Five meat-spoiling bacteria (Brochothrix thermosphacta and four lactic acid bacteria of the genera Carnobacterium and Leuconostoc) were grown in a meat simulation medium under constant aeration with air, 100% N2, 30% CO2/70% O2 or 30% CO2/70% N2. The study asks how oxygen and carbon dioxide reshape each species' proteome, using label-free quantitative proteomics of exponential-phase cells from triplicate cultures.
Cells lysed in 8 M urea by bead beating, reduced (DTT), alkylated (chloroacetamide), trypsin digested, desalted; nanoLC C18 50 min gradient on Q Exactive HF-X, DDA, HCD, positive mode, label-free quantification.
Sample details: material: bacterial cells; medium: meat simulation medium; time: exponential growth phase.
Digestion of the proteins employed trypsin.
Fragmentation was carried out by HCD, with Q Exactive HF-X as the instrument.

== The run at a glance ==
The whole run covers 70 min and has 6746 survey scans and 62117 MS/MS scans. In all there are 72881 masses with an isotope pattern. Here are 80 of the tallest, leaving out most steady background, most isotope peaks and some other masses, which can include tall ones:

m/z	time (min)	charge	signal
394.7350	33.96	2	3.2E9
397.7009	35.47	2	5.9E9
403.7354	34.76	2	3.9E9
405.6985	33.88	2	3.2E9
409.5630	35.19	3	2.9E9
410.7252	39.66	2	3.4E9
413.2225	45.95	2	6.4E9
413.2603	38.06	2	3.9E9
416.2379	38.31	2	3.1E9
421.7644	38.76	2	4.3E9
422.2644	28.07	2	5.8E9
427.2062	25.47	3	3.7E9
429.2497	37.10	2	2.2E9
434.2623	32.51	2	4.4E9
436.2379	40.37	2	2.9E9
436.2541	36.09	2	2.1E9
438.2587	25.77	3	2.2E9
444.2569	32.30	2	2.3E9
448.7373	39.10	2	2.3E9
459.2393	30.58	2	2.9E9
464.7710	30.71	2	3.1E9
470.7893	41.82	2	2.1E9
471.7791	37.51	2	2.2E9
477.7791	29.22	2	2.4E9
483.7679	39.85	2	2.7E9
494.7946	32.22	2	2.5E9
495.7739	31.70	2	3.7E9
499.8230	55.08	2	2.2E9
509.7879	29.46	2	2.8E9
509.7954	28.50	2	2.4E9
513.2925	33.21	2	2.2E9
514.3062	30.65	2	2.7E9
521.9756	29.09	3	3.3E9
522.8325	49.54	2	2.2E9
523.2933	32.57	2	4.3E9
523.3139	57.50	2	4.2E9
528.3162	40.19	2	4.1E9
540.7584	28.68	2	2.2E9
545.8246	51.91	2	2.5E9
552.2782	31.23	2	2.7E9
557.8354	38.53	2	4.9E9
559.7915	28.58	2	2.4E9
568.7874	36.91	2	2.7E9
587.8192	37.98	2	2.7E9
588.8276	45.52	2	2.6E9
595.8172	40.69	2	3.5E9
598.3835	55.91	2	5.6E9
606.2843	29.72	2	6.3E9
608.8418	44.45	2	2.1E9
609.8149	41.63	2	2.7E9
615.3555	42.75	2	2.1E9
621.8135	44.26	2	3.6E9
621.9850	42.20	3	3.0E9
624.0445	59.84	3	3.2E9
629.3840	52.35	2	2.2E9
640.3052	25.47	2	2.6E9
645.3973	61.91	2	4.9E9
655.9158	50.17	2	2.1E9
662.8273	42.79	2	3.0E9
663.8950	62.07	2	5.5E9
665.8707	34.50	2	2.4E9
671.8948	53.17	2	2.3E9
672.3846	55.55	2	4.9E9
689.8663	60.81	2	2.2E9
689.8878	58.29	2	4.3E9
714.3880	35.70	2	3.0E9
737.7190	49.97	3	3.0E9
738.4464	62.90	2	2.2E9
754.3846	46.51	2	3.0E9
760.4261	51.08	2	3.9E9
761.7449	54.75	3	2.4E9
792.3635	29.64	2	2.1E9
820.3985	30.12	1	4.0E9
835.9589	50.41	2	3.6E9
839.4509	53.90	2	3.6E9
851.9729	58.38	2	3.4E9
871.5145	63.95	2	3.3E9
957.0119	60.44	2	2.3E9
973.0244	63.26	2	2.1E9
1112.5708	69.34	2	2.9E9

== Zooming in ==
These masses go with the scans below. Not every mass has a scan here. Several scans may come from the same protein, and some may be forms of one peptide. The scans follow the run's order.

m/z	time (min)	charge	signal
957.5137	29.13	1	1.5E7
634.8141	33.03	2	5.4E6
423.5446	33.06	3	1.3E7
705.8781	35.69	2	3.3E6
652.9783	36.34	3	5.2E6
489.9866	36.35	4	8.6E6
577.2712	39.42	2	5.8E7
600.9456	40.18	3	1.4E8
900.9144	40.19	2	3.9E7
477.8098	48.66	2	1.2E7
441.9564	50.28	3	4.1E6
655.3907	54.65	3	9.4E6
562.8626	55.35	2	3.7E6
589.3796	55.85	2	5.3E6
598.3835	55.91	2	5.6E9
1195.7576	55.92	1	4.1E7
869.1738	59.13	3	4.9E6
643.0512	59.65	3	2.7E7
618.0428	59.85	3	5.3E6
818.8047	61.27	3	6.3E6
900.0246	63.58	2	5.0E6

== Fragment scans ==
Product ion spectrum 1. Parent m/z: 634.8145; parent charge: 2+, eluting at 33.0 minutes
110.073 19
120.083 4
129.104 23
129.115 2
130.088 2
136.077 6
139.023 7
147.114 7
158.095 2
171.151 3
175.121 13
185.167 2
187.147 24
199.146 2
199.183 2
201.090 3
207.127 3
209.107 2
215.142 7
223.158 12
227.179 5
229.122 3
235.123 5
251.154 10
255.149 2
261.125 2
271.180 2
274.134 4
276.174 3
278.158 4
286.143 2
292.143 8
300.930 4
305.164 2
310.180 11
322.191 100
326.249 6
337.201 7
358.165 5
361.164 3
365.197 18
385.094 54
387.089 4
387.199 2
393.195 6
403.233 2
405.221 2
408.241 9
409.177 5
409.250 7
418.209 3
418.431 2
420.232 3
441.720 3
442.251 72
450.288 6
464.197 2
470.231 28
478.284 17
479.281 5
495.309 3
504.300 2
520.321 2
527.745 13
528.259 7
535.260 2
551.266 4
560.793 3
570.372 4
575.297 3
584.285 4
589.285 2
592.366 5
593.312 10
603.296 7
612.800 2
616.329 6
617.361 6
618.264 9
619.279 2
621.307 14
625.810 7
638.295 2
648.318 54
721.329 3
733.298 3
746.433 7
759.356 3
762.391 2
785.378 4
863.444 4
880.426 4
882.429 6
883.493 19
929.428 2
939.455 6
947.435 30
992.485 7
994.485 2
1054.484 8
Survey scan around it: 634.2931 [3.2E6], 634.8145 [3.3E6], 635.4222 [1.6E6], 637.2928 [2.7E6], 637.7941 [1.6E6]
ID: TLDGPHPGGDFR 0.99
Source protein: Glyceraldehyde-3-phosphate dehydrogenase (gap, A0A2R7ZY66)
Ion assignments:
Imm-H: 110.073
Imm-F: 120.083
Imm-R: 129.115
y1-NH3+: 158.095
y1+: 175.121
a2+: 187.147
int PH-CO: 207.127
b2+: 215.142
int LD: 229.122
int PH: 235.123
int LDG: 286.143
int GPH: 292.143
y2-NH3+: 305.164
y2+: 322.191
y7++: 393.195
y8++: 441.720
y9++: 470.231
y10++: 527.745
y5+: 551.266
y11++: 584.285
a6+: 593.312
b6-H2O+: 603.296
b6+: 621.307
precursor-H2O++: 625.810
y6+: 648.318
y7+: 785.378
y8+: 882.429
b10-H2O+: 929.428
y9+: 939.455
b10+: 947.435
y10+: 1054.484

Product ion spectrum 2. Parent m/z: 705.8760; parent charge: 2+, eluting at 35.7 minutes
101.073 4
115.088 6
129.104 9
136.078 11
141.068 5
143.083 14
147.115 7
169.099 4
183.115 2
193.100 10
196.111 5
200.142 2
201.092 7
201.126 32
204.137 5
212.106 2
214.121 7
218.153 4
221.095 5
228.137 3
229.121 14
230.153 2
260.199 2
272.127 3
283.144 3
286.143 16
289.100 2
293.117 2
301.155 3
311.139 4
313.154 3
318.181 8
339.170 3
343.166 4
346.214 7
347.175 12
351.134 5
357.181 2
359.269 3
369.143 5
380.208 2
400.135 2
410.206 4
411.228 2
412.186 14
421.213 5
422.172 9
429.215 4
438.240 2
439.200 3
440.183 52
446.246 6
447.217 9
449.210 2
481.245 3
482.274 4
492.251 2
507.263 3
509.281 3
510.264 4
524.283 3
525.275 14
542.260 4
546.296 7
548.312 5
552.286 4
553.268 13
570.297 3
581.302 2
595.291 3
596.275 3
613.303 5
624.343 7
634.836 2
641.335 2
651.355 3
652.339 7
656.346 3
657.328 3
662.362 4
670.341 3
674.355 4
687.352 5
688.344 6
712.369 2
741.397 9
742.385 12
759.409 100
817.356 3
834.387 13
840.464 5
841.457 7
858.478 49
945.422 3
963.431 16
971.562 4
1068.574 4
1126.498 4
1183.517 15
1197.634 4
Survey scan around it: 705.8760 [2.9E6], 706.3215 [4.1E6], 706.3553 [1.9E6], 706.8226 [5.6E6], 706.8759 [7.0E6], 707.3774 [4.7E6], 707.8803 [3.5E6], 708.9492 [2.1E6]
ID: AAAEN(-nh3)IVPNTTGAAK 0.90
Source protein: Glyceraldehyde-3-phosphate dehydrogenase (gap, A0A2R7ZY66)
Ion assignments:
a2+: 115.088
y1-H2O+: 129.104
b2+: 143.083
y1+: 147.115
b3-H2O+: 196.111
y2-H2O+: 200.142
y2-NH3+: 201.126
int PN: 212.106
b3+: 214.121
y2+: 218.153
int AAE: 272.127
int TGAA: 301.155
int PNT: 313.154
b4+: 343.166
y4+: 346.214
int AAEN(-nh3): 369.143
y8++: 380.208
a5+: 412.186
b5-H2O+: 422.172
b5+: 440.183
a6+: 525.275
int PNTTGA: 542.260
y6+: 548.312
b6+: 553.268
a7+: 624.343
y13++: 634.836
b7+: 652.339
y7+: 662.362
y8-H2O+: 741.397
y8-NH3+: 742.385
y8+: 759.409
y9-H2O+: 840.464
y9-NH3+: 841.457
y9+: 858.478
y10+: 971.562
y11+: 1068.574
y12+: 1197.634

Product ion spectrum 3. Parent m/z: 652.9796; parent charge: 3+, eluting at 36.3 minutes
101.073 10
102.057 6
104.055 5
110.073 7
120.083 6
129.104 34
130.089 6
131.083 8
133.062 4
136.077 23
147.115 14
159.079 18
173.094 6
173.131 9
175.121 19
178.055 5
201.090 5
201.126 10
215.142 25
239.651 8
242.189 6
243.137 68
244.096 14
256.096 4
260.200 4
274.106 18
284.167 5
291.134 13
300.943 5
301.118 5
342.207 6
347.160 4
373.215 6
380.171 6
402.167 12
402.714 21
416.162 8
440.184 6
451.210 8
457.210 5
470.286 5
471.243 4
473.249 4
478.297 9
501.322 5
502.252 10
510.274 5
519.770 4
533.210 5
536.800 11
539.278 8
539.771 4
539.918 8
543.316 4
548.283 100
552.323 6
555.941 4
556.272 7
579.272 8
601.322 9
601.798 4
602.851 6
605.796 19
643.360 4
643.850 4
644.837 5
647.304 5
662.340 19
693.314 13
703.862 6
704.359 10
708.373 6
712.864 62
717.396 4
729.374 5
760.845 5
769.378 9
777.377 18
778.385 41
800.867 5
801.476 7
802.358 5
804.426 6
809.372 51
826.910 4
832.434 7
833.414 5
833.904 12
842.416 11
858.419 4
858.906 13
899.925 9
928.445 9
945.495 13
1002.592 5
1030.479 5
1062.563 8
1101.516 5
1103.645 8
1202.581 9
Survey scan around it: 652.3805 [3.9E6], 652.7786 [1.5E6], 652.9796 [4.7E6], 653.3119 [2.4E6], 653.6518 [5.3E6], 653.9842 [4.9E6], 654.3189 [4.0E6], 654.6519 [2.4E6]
ID: TGDQMTLDGPHPGGDFRR 0.99
Source protein: Glyceraldehyde-3-phosphate dehydrogenase (gap, A0A2R7ZY66)
Ion assignments:
Imm-Q: 101.073
Imm-M: 104.055
Imm-H: 110.073
Imm-F: 120.083
a2+: 131.083
b2+: 159.079
y1+: 175.121
int TL: 215.142
y3++: 239.651
int DQ: 244.096
b3-H2O+: 256.096
b3+: 274.106
int GDQ: 301.118
b4+: 402.167
y7++: 402.714
y8++: 471.243
y3+: 478.297
y9++: 519.770
b5+: 533.210
y10-H2O++: 539.278
y10-NH3++: 539.771
y10++: 548.283
y11++: 605.796
precursor-NH3+++: 647.304
y12++: 662.340
y13-H2O++: 703.862
y13-H2O++ isotope: 704.359
y13++: 712.864
y14-H2O++: 769.378
y14++: 778.385
y7+: 804.426
y15-H2O++: 833.414
y15-NH3++: 833.904
y15++: 842.416
y16++: 899.925
y17++: 928.445

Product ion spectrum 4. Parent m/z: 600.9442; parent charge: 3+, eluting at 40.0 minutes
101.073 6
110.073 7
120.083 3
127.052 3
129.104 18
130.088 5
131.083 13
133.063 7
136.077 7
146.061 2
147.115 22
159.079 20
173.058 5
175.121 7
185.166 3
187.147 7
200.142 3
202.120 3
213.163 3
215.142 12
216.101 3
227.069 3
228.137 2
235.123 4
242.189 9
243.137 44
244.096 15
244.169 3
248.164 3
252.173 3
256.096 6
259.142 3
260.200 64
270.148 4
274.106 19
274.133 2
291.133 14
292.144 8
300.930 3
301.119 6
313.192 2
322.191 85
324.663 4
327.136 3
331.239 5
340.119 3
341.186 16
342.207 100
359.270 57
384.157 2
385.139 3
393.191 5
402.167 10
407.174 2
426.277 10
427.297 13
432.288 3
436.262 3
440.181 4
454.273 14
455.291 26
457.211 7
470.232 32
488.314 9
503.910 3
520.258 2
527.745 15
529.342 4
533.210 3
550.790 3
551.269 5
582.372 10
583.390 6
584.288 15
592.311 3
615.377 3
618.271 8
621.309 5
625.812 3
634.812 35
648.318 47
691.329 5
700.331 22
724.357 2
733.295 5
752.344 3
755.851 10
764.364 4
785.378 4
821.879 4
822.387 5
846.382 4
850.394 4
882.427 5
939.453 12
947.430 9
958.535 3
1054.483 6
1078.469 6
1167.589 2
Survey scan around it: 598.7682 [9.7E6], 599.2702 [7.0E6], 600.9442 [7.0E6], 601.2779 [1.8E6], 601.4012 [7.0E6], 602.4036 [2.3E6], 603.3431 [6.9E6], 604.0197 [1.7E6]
Against scan 3, this peptide measures about 156.11 Da lighter. The peaks in common include that scan's b2+, b3+, b4+, b5+ and y1+. Shifted by that mass, divided by the ion's charge: scan 3's y3+ to 322.191 (y2+ here), y7+ to 648.318 (y6+ here), y7++ to 324.663 (y6++ here), y8++ to 393.191 (y7++ here), y10++ to 470.232 (y9++ here).
ID: TGDQMTLDGPHPGGDFR 0.99
Source protein: Glyceraldehyde-3-phosphate dehydrogenase (gap, A0A2R7ZY66)
Ion assignments:
Imm-Q: 101.073
Imm-H: 110.073
Imm-F: 120.083
a2+: 131.083
b2+: 159.079
y1+: 175.121
b3-H2O+: 256.096
b3+: 274.106
int GPH: 292.144
int GDQ: 301.119
y2+: 322.191
y6++: 324.663
int PGGD: 327.136
b4-H2O+: 384.157
b4-NH3+: 385.139
y7++: 393.191
b4+: 402.167
int DGPH: 407.174
y9++: 470.232
y10++: 527.745
b5+: 533.210
y5+: 551.269
y11++: 584.288
y12-H2O++: 625.812
y12++: 634.812
y6+: 648.318
y13-H2O++: 691.329
y13++: 700.331
y14-NH3++: 755.851
y14++: 764.364
y7+: 785.378
y15++: 821.879
y15++ isotope: 822.387
y16++: 850.394
y8+: 882.427
y9+: 939.453
y10+: 1054.483

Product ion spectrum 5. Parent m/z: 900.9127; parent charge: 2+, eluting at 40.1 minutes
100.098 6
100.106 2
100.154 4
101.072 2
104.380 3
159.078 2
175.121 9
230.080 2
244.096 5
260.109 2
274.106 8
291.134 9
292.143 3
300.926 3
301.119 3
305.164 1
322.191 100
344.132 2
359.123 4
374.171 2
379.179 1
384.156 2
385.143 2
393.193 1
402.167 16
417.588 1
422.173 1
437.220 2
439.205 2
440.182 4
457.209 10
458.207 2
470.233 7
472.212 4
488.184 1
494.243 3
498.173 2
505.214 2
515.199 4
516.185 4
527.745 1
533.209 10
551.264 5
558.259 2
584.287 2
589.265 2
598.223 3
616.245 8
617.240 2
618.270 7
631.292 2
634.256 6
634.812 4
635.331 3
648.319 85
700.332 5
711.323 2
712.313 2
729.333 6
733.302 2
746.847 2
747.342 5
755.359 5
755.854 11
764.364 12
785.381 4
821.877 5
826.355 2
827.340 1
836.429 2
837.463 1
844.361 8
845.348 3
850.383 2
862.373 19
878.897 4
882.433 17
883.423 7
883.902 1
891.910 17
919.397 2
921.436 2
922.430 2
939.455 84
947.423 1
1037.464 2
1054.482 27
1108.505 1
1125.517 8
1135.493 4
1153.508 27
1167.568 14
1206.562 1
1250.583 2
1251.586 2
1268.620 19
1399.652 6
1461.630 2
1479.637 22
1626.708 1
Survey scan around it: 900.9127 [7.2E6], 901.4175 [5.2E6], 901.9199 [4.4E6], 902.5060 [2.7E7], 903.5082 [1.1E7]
Same neutral mass as scan 4, in a different charge state and at about the same time. The peaks in common include scan 4's y10+, y10++, y11++, y12++, y13++, y14++, y15++ and y16++.
ID: TGDQMTLDGPHPGGDFR 0.99
Source protein: Glyceraldehyde-3-phosphate dehydrogenase (gap, A0A2R7ZY66)
Ion assignments:
Imm-Q: 101.072
b2+: 159.078
y1+: 175.121
int GGD: 230.080
int DQ: 244.096
int QM: 260.109
b3+: 274.106
int GPH: 292.143
int GDQ: 301.119
y2-NH3+: 305.164
y2+: 322.191
a4+: 374.171
b4-H2O+: 384.156
b4-NH3+: 385.143
b4+: 402.167
y3+: 437.220
y9++: 470.233
y4+: 494.243
a5+: 505.214
b5-H2O+: 515.199
b5-NH3+: 516.185
y10++: 527.745
b5+: 533.209
y5+: 551.264
y11++: 584.287
b6-H2O+: 616.245
y6-NH3+: 631.292
b6+: 634.256
y12++: 634.812
y6+: 648.319
y13++: 700.332
b7-H2O+: 729.333
b7+: 747.342
y14-H2O++: 755.359
y14-NH3++: 755.854
y14++: 764.364
y7+: 785.381
y15++: 821.877
b8-H2O+: 844.361
b8-NH3+: 845.348
y16++: 850.383
b8+: 862.373
y8+: 882.433
precursor-H2O++: 891.910
b9+: 919.397
y9-H2O+: 921.436
y9-NH3+: 922.430
y9+: 939.455
y10-NH3+: 1037.464
y10+: 1054.482
a11+: 1125.517
b11-H2O+: 1135.493
b11+: 1153.508
y11+: 1167.568
y12-NH3+: 1251.586
y12+: 1268.620
y13+: 1399.652
b15-H2O+: 1461.630
b15+: 1479.637
b16+: 1626.708

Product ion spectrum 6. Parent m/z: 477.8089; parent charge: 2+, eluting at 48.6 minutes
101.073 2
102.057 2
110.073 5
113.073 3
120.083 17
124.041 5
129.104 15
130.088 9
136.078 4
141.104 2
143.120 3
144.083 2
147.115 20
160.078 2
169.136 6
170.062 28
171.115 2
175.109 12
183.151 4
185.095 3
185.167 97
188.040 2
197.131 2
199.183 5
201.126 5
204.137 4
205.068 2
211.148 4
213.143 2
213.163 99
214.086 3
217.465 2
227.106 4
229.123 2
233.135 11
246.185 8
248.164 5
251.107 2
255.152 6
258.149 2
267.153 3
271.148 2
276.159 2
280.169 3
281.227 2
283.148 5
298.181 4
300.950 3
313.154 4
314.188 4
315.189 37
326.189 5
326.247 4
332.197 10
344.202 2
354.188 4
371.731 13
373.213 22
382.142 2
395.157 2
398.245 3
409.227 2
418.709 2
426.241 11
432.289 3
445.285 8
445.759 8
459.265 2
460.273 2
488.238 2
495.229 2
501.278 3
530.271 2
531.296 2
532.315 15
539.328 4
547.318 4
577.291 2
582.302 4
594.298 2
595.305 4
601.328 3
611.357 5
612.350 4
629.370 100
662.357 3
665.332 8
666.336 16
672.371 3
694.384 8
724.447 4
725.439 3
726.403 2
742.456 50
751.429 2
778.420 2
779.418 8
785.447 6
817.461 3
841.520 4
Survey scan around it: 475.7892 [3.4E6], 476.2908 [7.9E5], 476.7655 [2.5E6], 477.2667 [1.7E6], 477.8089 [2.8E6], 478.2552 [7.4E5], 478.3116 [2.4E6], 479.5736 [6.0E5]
ID: LVLPSLQGK 0.99
Source protein: Glyceraldehyde-3-phosphate dehydrogenase (gap, A0A2R7ZY66)
Ion assignments:
Imm-Q: 101.073
y1-H2O+: 129.104
y1-NH3+: 130.088
y1+: 147.115
int LP-CO: 183.151
int PS: 185.095
a2+: 185.167
int SL: 201.126
y2+: 204.137
int LP: 211.148
b2+: 213.163
y5-NH3++: 258.149
int LPS-H2O: 280.169
int LPS: 298.181
y3-H2O+: 314.188
y6++: 315.189
b3+: 326.247
y3+: 332.197
y7++: 371.731
int PSLQ: 426.241
y4+: 445.285
y5+: 532.315
y6-H2O+: 611.357
y6-NH3+: 612.350
y6+: 629.370
y7-H2O+: 724.447
y7+: 742.456
y8+: 841.520

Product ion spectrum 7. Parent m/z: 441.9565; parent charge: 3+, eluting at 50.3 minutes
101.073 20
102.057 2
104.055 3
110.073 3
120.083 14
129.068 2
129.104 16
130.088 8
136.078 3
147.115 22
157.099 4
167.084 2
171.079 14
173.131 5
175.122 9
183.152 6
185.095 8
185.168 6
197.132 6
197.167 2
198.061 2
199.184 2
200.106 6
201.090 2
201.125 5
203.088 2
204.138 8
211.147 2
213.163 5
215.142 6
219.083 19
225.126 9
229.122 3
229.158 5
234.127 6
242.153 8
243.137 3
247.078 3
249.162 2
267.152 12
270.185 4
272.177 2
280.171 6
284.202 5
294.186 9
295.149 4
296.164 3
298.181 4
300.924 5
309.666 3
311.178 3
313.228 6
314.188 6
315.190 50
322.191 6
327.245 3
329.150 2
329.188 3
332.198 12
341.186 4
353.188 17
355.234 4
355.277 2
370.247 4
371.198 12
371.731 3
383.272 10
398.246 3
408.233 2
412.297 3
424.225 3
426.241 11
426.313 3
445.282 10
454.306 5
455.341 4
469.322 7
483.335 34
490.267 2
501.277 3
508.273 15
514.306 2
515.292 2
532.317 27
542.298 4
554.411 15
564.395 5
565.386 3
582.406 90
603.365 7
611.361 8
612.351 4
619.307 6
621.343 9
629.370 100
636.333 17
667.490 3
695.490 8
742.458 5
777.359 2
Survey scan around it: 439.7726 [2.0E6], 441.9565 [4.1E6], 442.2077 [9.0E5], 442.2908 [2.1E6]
Against scan 6, this peptide measures about 369.24 Da heavier. The peaks in common include scan 6's y2+, y3+, y4+, y5+, y6+, y6++, y7+ and y7++. Shifted by that mass: scan 6's b2+ to 582.406 (b6+ here), b3+ to 695.490 (b7+ here).
ID: KAIGLVLPSLQGK 0.99
Source protein: Glyceraldehyde-3-phosphate dehydrogenase (gap, A0A2R7ZY66)
Ion assignments:
Imm-Q: 101.073
y1-H2O+: 129.104
y1-NH3+: 130.088
y1+: 147.115
int PS-CO: 157.099
int PS-H2O: 167.084
int SL-CO: 173.131
int LP-CO: 183.152
int PS: 185.095
int LV-CO: 185.168
int SL: 201.125
y2+: 204.138
int LP: 211.147
int LV: 213.163
int LQ: 242.153
int GLV: 270.185
int LPS-H2O: 280.171
int IGL: 284.202
int LPS: 298.181
int SLQ-H2O: 311.178
b3+: 313.228
y3-H2O+: 314.188
y6++: 315.190
int SLQ: 329.188
y3+: 332.198
b4+: 370.247
y7++: 371.731
int IGLV: 383.272
int PSLQ: 426.241
y4+: 445.282
a5+: 455.341
b5+: 483.335
y5-H2O+: 514.306
y5-NH3+: 515.292
y5+: 532.317
a6+: 554.411
b6-H2O+: 564.395
b6+: 582.406
y6-H2O+: 611.361
y6+: 629.370
b7+: 695.490
y7+: 742.458

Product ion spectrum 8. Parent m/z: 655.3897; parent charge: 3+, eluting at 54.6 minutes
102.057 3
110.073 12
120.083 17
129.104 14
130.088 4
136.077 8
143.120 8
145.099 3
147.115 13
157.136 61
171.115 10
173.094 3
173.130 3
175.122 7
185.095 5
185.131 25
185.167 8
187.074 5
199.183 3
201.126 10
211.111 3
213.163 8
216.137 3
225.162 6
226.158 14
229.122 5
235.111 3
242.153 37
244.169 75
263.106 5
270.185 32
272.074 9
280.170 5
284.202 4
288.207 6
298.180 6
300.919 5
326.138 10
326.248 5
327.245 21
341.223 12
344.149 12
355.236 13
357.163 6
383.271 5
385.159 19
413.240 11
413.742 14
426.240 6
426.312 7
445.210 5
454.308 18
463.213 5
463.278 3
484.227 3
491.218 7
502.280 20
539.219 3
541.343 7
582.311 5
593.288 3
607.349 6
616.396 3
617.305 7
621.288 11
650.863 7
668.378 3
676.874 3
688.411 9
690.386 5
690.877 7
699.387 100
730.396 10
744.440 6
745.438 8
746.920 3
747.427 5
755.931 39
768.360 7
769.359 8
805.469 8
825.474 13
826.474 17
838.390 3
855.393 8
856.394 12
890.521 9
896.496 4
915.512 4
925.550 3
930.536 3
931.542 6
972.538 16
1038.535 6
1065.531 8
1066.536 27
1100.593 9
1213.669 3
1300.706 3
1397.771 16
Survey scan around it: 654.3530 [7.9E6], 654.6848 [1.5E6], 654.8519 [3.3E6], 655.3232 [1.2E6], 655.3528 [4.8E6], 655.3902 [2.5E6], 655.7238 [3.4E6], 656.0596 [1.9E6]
ID: AIGLVLPSLQGK(cam)LDGAAQR 0.90
Source protein: Glyceraldehyde-3-phosphate dehydrogenase (gap, A0A2R7ZY66)
Ion assignments:
a2+: 157.136
y1+: 175.122
b2+: 185.131
b3+: 242.153
int GLV: 270.185
int LPS-H2O: 280.170
int IGL: 284.202
int LPS: 298.180
int LVL: 326.248
a4+: 327.245
b4+: 355.236
int IGLV: 383.271
int PSLQ: 426.240
a5+: 426.312
b5+: 454.308
y5+: 502.280
y11++: 607.349
y6+: 617.305
y12++: 650.863
int PSLQGK(cam): 668.378
y13-H2O++: 690.386
y13-NH3++: 690.877
y13++: 699.387
y7+: 730.396
y14-H2O++: 746.920
y14++: 755.931
y15++: 805.469
y17++: 890.521
y8+: 915.512
y9+: 972.538
y10+: 1100.593
y11+: 1213.669
y12+: 1300.706
y13+: 1397.771

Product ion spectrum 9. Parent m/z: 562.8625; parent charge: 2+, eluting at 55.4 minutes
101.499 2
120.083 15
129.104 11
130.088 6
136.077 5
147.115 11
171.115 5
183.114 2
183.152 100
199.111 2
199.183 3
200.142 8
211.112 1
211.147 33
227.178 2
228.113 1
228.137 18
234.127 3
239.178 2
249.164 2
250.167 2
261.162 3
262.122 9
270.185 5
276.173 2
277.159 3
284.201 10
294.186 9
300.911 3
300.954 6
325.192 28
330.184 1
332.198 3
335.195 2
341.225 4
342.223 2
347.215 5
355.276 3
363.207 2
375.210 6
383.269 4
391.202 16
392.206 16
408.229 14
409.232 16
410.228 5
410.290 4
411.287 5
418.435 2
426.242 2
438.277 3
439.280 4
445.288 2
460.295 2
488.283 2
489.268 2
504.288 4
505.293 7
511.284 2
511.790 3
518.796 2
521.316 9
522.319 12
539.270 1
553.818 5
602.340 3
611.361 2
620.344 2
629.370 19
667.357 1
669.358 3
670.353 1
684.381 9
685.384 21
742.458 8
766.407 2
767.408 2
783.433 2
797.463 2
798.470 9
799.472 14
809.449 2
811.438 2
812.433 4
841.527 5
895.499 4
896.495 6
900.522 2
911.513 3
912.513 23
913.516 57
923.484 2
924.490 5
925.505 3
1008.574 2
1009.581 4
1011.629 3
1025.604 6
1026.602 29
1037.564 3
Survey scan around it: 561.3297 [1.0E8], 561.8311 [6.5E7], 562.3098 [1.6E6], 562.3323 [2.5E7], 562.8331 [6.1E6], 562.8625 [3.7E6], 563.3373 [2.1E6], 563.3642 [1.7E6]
Compared with scan 6, this peptide measures about 170.11 Da heavier. The peaks in common include scan 6's y1+, y3+, y4+, y6+, y7+ and y8+. Moved by the same mass: scan 6's b2+ to 383.269 (b4+ here).
ID: IGLVLPSLQGK 0.90
Source protein: Glyceraldehyde-3-phosphate dehydrogenase (gap, A0A2R7ZY66)
Ion assignments:
y1-H2O+: 129.104
y1-NH3+: 130.088
y1+: 147.115
b2+: 171.115
b3+: 284.201
y3+: 332.198
a4+: 355.276
b4+: 383.269
y4+: 445.288
y6-H2O+: 611.361
y6+: 629.370
y7+: 742.458
y8+: 841.527
y10+: 1011.629

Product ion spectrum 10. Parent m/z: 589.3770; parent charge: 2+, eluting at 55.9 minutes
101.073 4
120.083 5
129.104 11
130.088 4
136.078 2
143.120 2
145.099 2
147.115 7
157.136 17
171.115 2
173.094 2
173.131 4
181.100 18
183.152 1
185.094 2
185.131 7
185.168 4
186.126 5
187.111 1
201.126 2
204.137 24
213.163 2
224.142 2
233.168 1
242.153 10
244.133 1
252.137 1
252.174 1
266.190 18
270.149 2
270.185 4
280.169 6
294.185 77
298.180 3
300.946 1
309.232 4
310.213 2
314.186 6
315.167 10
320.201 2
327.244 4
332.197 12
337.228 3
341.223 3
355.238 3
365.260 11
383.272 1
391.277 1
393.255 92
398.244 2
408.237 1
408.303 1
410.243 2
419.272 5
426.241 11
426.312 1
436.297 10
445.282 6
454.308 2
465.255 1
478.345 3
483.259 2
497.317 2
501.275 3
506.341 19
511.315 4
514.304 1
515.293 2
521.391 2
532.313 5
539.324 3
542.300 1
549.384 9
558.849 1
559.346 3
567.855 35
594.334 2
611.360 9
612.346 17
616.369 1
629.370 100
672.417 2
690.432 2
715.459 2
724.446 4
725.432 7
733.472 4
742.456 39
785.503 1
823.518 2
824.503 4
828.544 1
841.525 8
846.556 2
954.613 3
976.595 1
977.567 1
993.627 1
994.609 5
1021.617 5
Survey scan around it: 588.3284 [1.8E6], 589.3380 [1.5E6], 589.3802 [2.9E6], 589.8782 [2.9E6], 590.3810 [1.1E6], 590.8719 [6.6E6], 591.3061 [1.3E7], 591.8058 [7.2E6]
ID: no confident match

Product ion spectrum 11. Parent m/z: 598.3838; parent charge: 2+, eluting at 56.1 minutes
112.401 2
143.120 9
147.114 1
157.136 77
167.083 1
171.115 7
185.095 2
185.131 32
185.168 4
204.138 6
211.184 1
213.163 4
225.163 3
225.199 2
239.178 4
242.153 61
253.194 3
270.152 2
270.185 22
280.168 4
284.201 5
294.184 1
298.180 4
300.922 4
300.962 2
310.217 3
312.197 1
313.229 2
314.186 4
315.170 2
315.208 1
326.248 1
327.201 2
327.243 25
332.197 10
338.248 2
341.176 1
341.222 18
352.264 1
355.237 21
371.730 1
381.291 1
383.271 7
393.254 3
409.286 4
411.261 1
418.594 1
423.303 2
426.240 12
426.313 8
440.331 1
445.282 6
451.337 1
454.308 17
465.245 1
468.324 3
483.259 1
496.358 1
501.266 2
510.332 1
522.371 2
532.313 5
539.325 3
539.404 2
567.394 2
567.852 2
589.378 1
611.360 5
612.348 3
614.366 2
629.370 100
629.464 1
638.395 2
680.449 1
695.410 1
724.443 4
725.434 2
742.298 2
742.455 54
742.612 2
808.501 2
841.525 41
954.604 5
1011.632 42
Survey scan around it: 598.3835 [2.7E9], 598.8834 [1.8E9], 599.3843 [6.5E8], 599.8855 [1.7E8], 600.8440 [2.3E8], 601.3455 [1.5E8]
Relative to scan 9, this peptide measures about 71.04 Da heavier. The peaks in common include that scan's y1+, y3+, y4+, y6+, y7+, y8+ and y10+. Moved by the same mass: scan 9's b2+ to 242.153 (b3+ here), b3+ to 355.237 (b4+ here), b4+ to 454.308 (b5+ here).
ID: AIGLVLPSLQGK 0.99
Source protein: Glyceraldehyde-3-phosphate dehydrogenase (gap, A0A2R7ZY66)
Ion assignments:
int IG-CO: 143.120
y1+: 147.114
a2+: 157.136
int PS-H2O: 167.083
int IG: 171.115
int PS: 185.095
b2+: 185.131
int LV-CO: 185.168
y2+: 204.138
int LV: 213.163
b3+: 242.153
int GLV: 270.185
int LPS-H2O: 280.168
int IGL: 284.201
int LPS: 298.180
int VLP: 310.217
y3-H2O+: 314.186
y3-NH3+: 315.170
int LVL: 326.248
a4+: 327.243
y3+: 332.197
b4+: 355.237
y7++: 371.730
int IGLV: 383.271
int LVLP: 423.303
int PSLQ: 426.240
a5+: 426.313
y4+: 445.282
b5+: 454.308
int PSLQG: 483.259
y5+: 532.313
b6+: 567.394
precursor-H2O++: 589.378
y6-H2O+: 611.360
y6-NH3+: 612.348
y6+: 629.370
y7-H2O+: 724.443
y7-NH3+: 725.434
y7+: 742.455
y8+: 841.525
y9+: 954.604
y10+: 1011.632

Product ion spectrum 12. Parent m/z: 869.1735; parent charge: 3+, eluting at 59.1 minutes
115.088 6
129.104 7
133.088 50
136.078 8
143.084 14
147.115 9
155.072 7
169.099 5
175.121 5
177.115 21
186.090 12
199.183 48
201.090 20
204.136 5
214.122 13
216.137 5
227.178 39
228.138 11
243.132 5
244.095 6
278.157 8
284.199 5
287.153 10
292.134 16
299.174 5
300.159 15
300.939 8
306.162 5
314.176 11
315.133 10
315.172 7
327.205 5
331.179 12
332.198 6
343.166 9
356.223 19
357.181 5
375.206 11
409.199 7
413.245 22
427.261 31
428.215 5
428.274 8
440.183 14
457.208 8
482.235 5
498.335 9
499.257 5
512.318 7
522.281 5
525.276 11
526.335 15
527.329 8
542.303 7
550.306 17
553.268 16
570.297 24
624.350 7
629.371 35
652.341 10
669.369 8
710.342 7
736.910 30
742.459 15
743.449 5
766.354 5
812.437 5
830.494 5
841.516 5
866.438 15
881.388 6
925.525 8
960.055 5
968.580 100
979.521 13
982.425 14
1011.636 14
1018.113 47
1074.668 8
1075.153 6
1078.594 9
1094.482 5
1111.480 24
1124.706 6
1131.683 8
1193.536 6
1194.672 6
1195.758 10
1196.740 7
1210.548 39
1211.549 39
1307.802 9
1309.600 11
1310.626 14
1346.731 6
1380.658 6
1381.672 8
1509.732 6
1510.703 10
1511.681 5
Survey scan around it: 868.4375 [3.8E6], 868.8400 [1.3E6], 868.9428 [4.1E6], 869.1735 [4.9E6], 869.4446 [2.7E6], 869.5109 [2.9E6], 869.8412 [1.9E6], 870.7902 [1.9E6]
ID: AAAENIVPNTTGAAKAIGLVLPSLQGK selected as M+1 0.99
Source protein: Glyceraldehyde-3-phosphate dehydrogenase (gap, A0A2R7ZY66)
Ion assignments:
a2+: 115.088
y1-H2O+: 129.104
b2+: 143.084
y1+: 147.115
y2+: 204.136
b3+: 214.122
int IGL: 284.199
int LQG: 299.174
int AEN: 315.133
y3-NH3+: 315.172
int NIV: 327.205
y3+: 332.198
b4+: 343.166
int ENI: 357.181
b5-NH3+: 440.183
b5+: 457.208
a6+: 542.303
b6-NH3+: 553.268
b6+: 570.297
y6+: 629.371
b7-NH3+: 652.341
b7+: 669.369
y7+: 742.459
y20++: 968.580
y10+: 1011.636
y21++: 1018.113
y23++: 1131.683
y12+: 1195.758

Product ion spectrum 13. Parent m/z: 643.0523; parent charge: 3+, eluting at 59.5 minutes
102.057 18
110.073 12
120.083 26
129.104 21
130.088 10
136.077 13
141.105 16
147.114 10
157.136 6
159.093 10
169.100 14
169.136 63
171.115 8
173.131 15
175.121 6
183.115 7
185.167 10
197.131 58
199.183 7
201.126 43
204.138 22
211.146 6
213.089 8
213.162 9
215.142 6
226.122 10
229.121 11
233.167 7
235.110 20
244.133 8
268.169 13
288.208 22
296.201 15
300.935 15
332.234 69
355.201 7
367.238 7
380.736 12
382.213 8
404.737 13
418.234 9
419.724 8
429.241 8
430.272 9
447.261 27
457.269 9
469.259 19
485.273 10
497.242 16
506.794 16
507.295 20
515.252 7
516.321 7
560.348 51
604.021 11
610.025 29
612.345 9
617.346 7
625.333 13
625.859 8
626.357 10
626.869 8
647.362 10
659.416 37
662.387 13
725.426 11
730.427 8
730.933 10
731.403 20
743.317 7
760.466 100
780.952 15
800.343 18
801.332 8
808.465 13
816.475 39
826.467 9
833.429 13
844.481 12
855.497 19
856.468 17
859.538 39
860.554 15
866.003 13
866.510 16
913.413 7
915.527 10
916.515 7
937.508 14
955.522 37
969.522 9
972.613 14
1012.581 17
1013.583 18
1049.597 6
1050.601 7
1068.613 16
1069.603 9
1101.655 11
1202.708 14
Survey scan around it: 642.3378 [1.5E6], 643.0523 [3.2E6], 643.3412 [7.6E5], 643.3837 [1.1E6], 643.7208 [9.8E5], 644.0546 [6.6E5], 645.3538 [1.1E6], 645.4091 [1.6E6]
ID: VPVATGSLTELVTVLDK(cam)K 0.75
Source protein: Glyceraldehyde-3-phosphate dehydrogenase (gap, A0A2R7ZY66), if the peptide is right
Ion assignments:
Imm-E: 102.057
y1-H2O+: 129.104
y1-NH3+: 130.088
y1+: 147.114
a2+: 169.136
int VA: 171.115
int SL-CO: 173.131
int SL-H2O: 183.115
int LV-CO: 185.167
b2+: 197.131
int SL: 201.126
int LV: 213.162
int LT: 215.142
int LD: 229.121
int PVA: 268.169
b3+: 296.201
y2+: 332.234
b4+: 367.238
y6++: 380.736
int TVLD: 429.241
y7++: 430.272
y3+: 447.261
int LTEL: 457.269
b6-H2O+: 507.295
y4+: 560.348
y17+++: 610.025
b7+: 612.345
y5+: 659.416
b8+: 725.426
y13++: 730.427
y13++ isotope: 730.933
y6+: 760.466
y14++: 780.952
b9-H2O+: 808.465
y15++: 816.475
b9+: 826.467
y7+: 859.538
y16++: 866.003
y16++ isotope: 866.510
b10-H2O+: 937.508
b10+: 955.522
y8+: 972.613
b11-H2O+: 1050.601
b11+: 1068.613
y9+: 1101.655
y10+: 1202.708

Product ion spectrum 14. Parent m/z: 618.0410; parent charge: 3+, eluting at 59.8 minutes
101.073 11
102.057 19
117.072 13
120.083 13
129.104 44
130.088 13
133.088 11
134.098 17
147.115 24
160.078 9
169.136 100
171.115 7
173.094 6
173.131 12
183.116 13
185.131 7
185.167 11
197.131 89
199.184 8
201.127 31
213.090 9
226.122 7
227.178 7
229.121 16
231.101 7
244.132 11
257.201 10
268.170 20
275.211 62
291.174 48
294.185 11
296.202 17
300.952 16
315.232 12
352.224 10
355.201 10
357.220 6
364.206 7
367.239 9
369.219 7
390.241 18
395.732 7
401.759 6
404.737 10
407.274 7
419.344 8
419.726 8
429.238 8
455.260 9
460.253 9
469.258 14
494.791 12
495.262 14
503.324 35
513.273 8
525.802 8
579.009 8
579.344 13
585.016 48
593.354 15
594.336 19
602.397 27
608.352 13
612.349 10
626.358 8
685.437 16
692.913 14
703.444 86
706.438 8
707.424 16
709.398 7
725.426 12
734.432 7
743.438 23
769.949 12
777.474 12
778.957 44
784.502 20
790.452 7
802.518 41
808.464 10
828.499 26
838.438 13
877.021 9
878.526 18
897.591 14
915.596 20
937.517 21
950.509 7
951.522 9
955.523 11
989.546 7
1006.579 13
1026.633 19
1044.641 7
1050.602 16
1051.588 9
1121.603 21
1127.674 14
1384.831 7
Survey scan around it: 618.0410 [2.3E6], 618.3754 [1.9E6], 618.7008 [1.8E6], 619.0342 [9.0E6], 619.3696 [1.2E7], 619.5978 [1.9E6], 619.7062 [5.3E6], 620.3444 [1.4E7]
ID: VPVATGSLT(-h2o)ELVTVLDKK 0.85
Source protein: Glyceraldehyde-3-phosphate dehydrogenase (gap, A0A2R7ZY66)
Ion assignments:
Imm-E: 102.057
y1-H2O+: 129.104
y1-NH3+: 130.088
y1+: 147.115
a2+: 169.136
int VA: 171.115
int AT: 173.094
int SL-CO: 173.131
int SL-H2O: 183.116
b2+: 197.131
int SL: 201.127
int T(-h2o)E: 213.090
int LD: 229.121
int DK: 244.132
y2-H2O+: 257.201
int PVA: 268.170
y2+: 275.211
b3+: 296.202
y6++: 352.224
int LDK: 357.220
b4+: 367.239
int PVAT: 369.219
y3+: 390.241
y7++: 401.759
int TVLD: 429.238
y4+: 503.324
int PVATGS: 513.273
y17+++: 585.016
b7-H2O+: 594.336
y5+: 602.397
b7+: 612.349
y6-H2O+: 685.437
y13++: 692.913
y6+: 703.444
b8-H2O+: 707.424
b8+: 725.426
y14-H2O++: 734.432
y14++: 743.438
y15-H2O++: 769.949
y15++: 778.957
y7-H2O+: 784.502
b9-H2O+: 790.452
y7+: 802.518
b9+: 808.464
y16++: 828.499
y17++: 877.021
y8-H2O+: 897.591
y8+: 915.596
b10+: 937.517
y9-H2O+: 1026.633
y9+: 1044.641
b11+: 1050.602
y10+: 1127.674
y13+: 1384.831

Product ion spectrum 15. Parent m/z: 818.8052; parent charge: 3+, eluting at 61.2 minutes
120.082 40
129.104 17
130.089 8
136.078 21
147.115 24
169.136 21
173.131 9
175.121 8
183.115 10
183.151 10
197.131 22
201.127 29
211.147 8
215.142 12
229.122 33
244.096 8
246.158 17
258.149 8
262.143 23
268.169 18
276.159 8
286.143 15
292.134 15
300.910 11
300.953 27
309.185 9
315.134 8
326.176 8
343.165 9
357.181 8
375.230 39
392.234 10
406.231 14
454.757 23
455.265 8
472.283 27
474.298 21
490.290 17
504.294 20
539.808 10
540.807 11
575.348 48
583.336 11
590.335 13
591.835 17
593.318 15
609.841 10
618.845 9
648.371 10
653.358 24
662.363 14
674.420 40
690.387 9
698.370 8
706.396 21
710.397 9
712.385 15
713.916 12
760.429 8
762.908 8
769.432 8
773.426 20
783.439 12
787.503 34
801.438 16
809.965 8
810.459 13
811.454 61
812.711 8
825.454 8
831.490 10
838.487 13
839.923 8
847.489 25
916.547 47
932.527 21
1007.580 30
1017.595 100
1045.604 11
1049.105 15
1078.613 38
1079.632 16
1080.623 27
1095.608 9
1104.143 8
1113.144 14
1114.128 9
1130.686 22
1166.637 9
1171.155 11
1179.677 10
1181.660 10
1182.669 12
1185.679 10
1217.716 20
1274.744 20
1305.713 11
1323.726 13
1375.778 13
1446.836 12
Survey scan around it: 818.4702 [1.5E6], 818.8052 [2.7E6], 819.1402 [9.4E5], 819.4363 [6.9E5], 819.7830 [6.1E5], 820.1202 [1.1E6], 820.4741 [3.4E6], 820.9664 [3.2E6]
ID: LDGAAQRVPVATGSLTELVTVLDK selected as M+1 0.99
Source protein: Glyceraldehyde-3-phosphate dehydrogenase (gap, A0A2R7ZY66)
Ion assignments:
y1-H2O+: 129.104
y1-NH3+: 130.089
y1+: 147.115
int VP-CO: 169.136
int VP: 197.131
a2+: 201.127
int LT: 215.142
b2+: 229.122
int DGA: 244.096
a3+: 258.149
y2+: 262.143
int PVA: 268.169
b3+: 286.143
int DGAA: 315.134
b4+: 357.181
y3+: 375.230
b8++: 406.231
b9++: 454.757
y4+: 474.298
b10++: 504.294
b11++: 539.808
y5+: 575.348
b12++: 590.335
b13-H2O++: 609.841
b13++: 618.845
b14-H2O++: 653.358
b14++: 662.363
y6+: 674.420
b15-NH3++: 710.397
b7+: 712.385
b16-H2O++: 760.429
b16++: 769.432
y7+: 787.503
b8+: 811.454
y8+: 916.547
b10+: 1007.580
y9+: 1017.595
y20++: 1049.105
b11+: 1078.613
y22-H2O++: 1104.143
y22++: 1113.144
y10+: 1130.686
b12+: 1179.677
y11+: 1217.716
y12+: 1274.744
b14-H2O+: 1305.713
b14+: 1323.726
y13+: 1375.778
y14+: 1446.836

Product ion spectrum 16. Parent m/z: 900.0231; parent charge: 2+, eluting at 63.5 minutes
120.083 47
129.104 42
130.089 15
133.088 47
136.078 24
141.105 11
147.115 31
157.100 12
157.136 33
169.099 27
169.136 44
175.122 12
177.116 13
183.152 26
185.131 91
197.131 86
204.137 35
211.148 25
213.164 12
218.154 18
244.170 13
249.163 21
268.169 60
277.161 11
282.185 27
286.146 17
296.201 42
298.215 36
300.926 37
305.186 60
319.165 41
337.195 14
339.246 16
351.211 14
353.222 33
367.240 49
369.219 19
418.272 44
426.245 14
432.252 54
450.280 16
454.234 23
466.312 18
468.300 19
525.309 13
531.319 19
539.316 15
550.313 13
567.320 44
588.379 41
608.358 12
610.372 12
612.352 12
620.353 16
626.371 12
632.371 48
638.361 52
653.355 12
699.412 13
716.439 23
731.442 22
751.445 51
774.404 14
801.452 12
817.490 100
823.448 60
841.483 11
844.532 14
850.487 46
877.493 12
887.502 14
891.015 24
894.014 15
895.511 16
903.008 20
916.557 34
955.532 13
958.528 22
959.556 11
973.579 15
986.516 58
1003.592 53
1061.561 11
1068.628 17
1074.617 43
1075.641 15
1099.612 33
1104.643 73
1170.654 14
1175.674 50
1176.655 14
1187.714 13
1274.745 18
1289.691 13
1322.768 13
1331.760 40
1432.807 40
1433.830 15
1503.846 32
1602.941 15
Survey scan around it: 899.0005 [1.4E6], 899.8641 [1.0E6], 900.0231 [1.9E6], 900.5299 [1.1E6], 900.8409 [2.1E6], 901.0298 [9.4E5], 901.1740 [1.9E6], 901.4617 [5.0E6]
Compared with scan 14, this peptide measures about 53.07 Da lighter. The peaks in common include scan 14's b2+, b3+, b4+ and y1+. Moved by the same mass, divided by the ion's charge: scan 14's y10+ to 1074.617 (y9+ here), y13+ to 1331.760 (y12+ here), y17++ to 850.487 (y16++ here).
ID: VPVATGSLTELVTVLD(cam)K 0.70
Source protein: Glyceraldehyde-3-phosphate dehydrogenase (gap, A0A2R7ZY66), if the peptide is right
Ion assignments:
y1-H2O+: 129.104
y1-NH3+: 130.089
y1+: 147.115
a2+: 169.136
b2+: 197.131
int PVA: 268.169
b3+: 296.201
y2+: 319.165
a4+: 339.246
b4+: 367.240
int PVAT: 369.219
y3+: 432.252
b5-H2O+: 450.280
b6+: 525.309
y4+: 531.319
y5+: 632.371
y6+: 731.442
y16-H2O++: 841.483
y7+: 844.532
y16++: 850.487
precursor-H2O++: 891.015
b10+: 955.532
y8+: 973.579
y9+: 1074.617
y10+: 1187.714
y11+: 1274.745
y12+: 1331.760
y13+: 1432.807
y14+: 1503.846

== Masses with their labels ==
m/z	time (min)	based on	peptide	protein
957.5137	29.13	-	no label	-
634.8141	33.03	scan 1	TLDGPHPGGDFR	gap
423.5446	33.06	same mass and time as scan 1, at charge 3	TLDGPHPGGDFR	gap
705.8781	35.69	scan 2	AAAEN(-nh3)IVPNTTGAAK	gap
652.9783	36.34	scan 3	TGDQMTLDGPHPGGDFRR	gap
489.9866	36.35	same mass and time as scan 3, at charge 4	TGDQMTLDGPHPGGDFRR	gap
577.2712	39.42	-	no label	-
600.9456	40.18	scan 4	TGDQMTLDGPHPGGDFR	gap
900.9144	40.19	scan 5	TGDQMTLDGPHPGGDFR	gap
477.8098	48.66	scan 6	LVLPSLQGK	gap
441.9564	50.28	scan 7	KAIGLVLPSLQGK	gap
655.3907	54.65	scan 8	AIGLVLPSLQGK(cam)LDGAAQR	gap
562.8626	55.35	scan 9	IGLVLPSLQGK	gap
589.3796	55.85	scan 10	no label	-
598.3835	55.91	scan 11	AIGLVLPSLQGK	gap
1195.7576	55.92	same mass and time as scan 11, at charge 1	AIGLVLPSLQGK	gap
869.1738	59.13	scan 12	AAAENIVPNTTGAAKAIGLVLPSLQGK selected as M+1	gap
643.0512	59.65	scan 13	VPVATGSLTELVTVLDK(cam)K (uncertain)	gap, if the peptide is right
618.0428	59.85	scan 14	VPVATGSLT(-h2o)ELVTVLDKK	gap
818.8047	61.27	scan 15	LDGAAQRVPVATGSLTELVTVLDK selected as M+1	gap
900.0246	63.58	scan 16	VPVATGSLTELVTVLD(cam)K (uncertain)	gap, if the peptide is right

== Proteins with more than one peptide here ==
- Scans 1, 2, 3, 4, 5, 6, 7, 8, 9, 11, 12, 14 and 15: 12 peptides of Glyceraldehyde-3-phosphate dehydrogenase (gap, A0A2R7ZY66). These scans cover residues 181-198 and 201-252 of its 334 residues. Scans 13 and 16 may belong here too.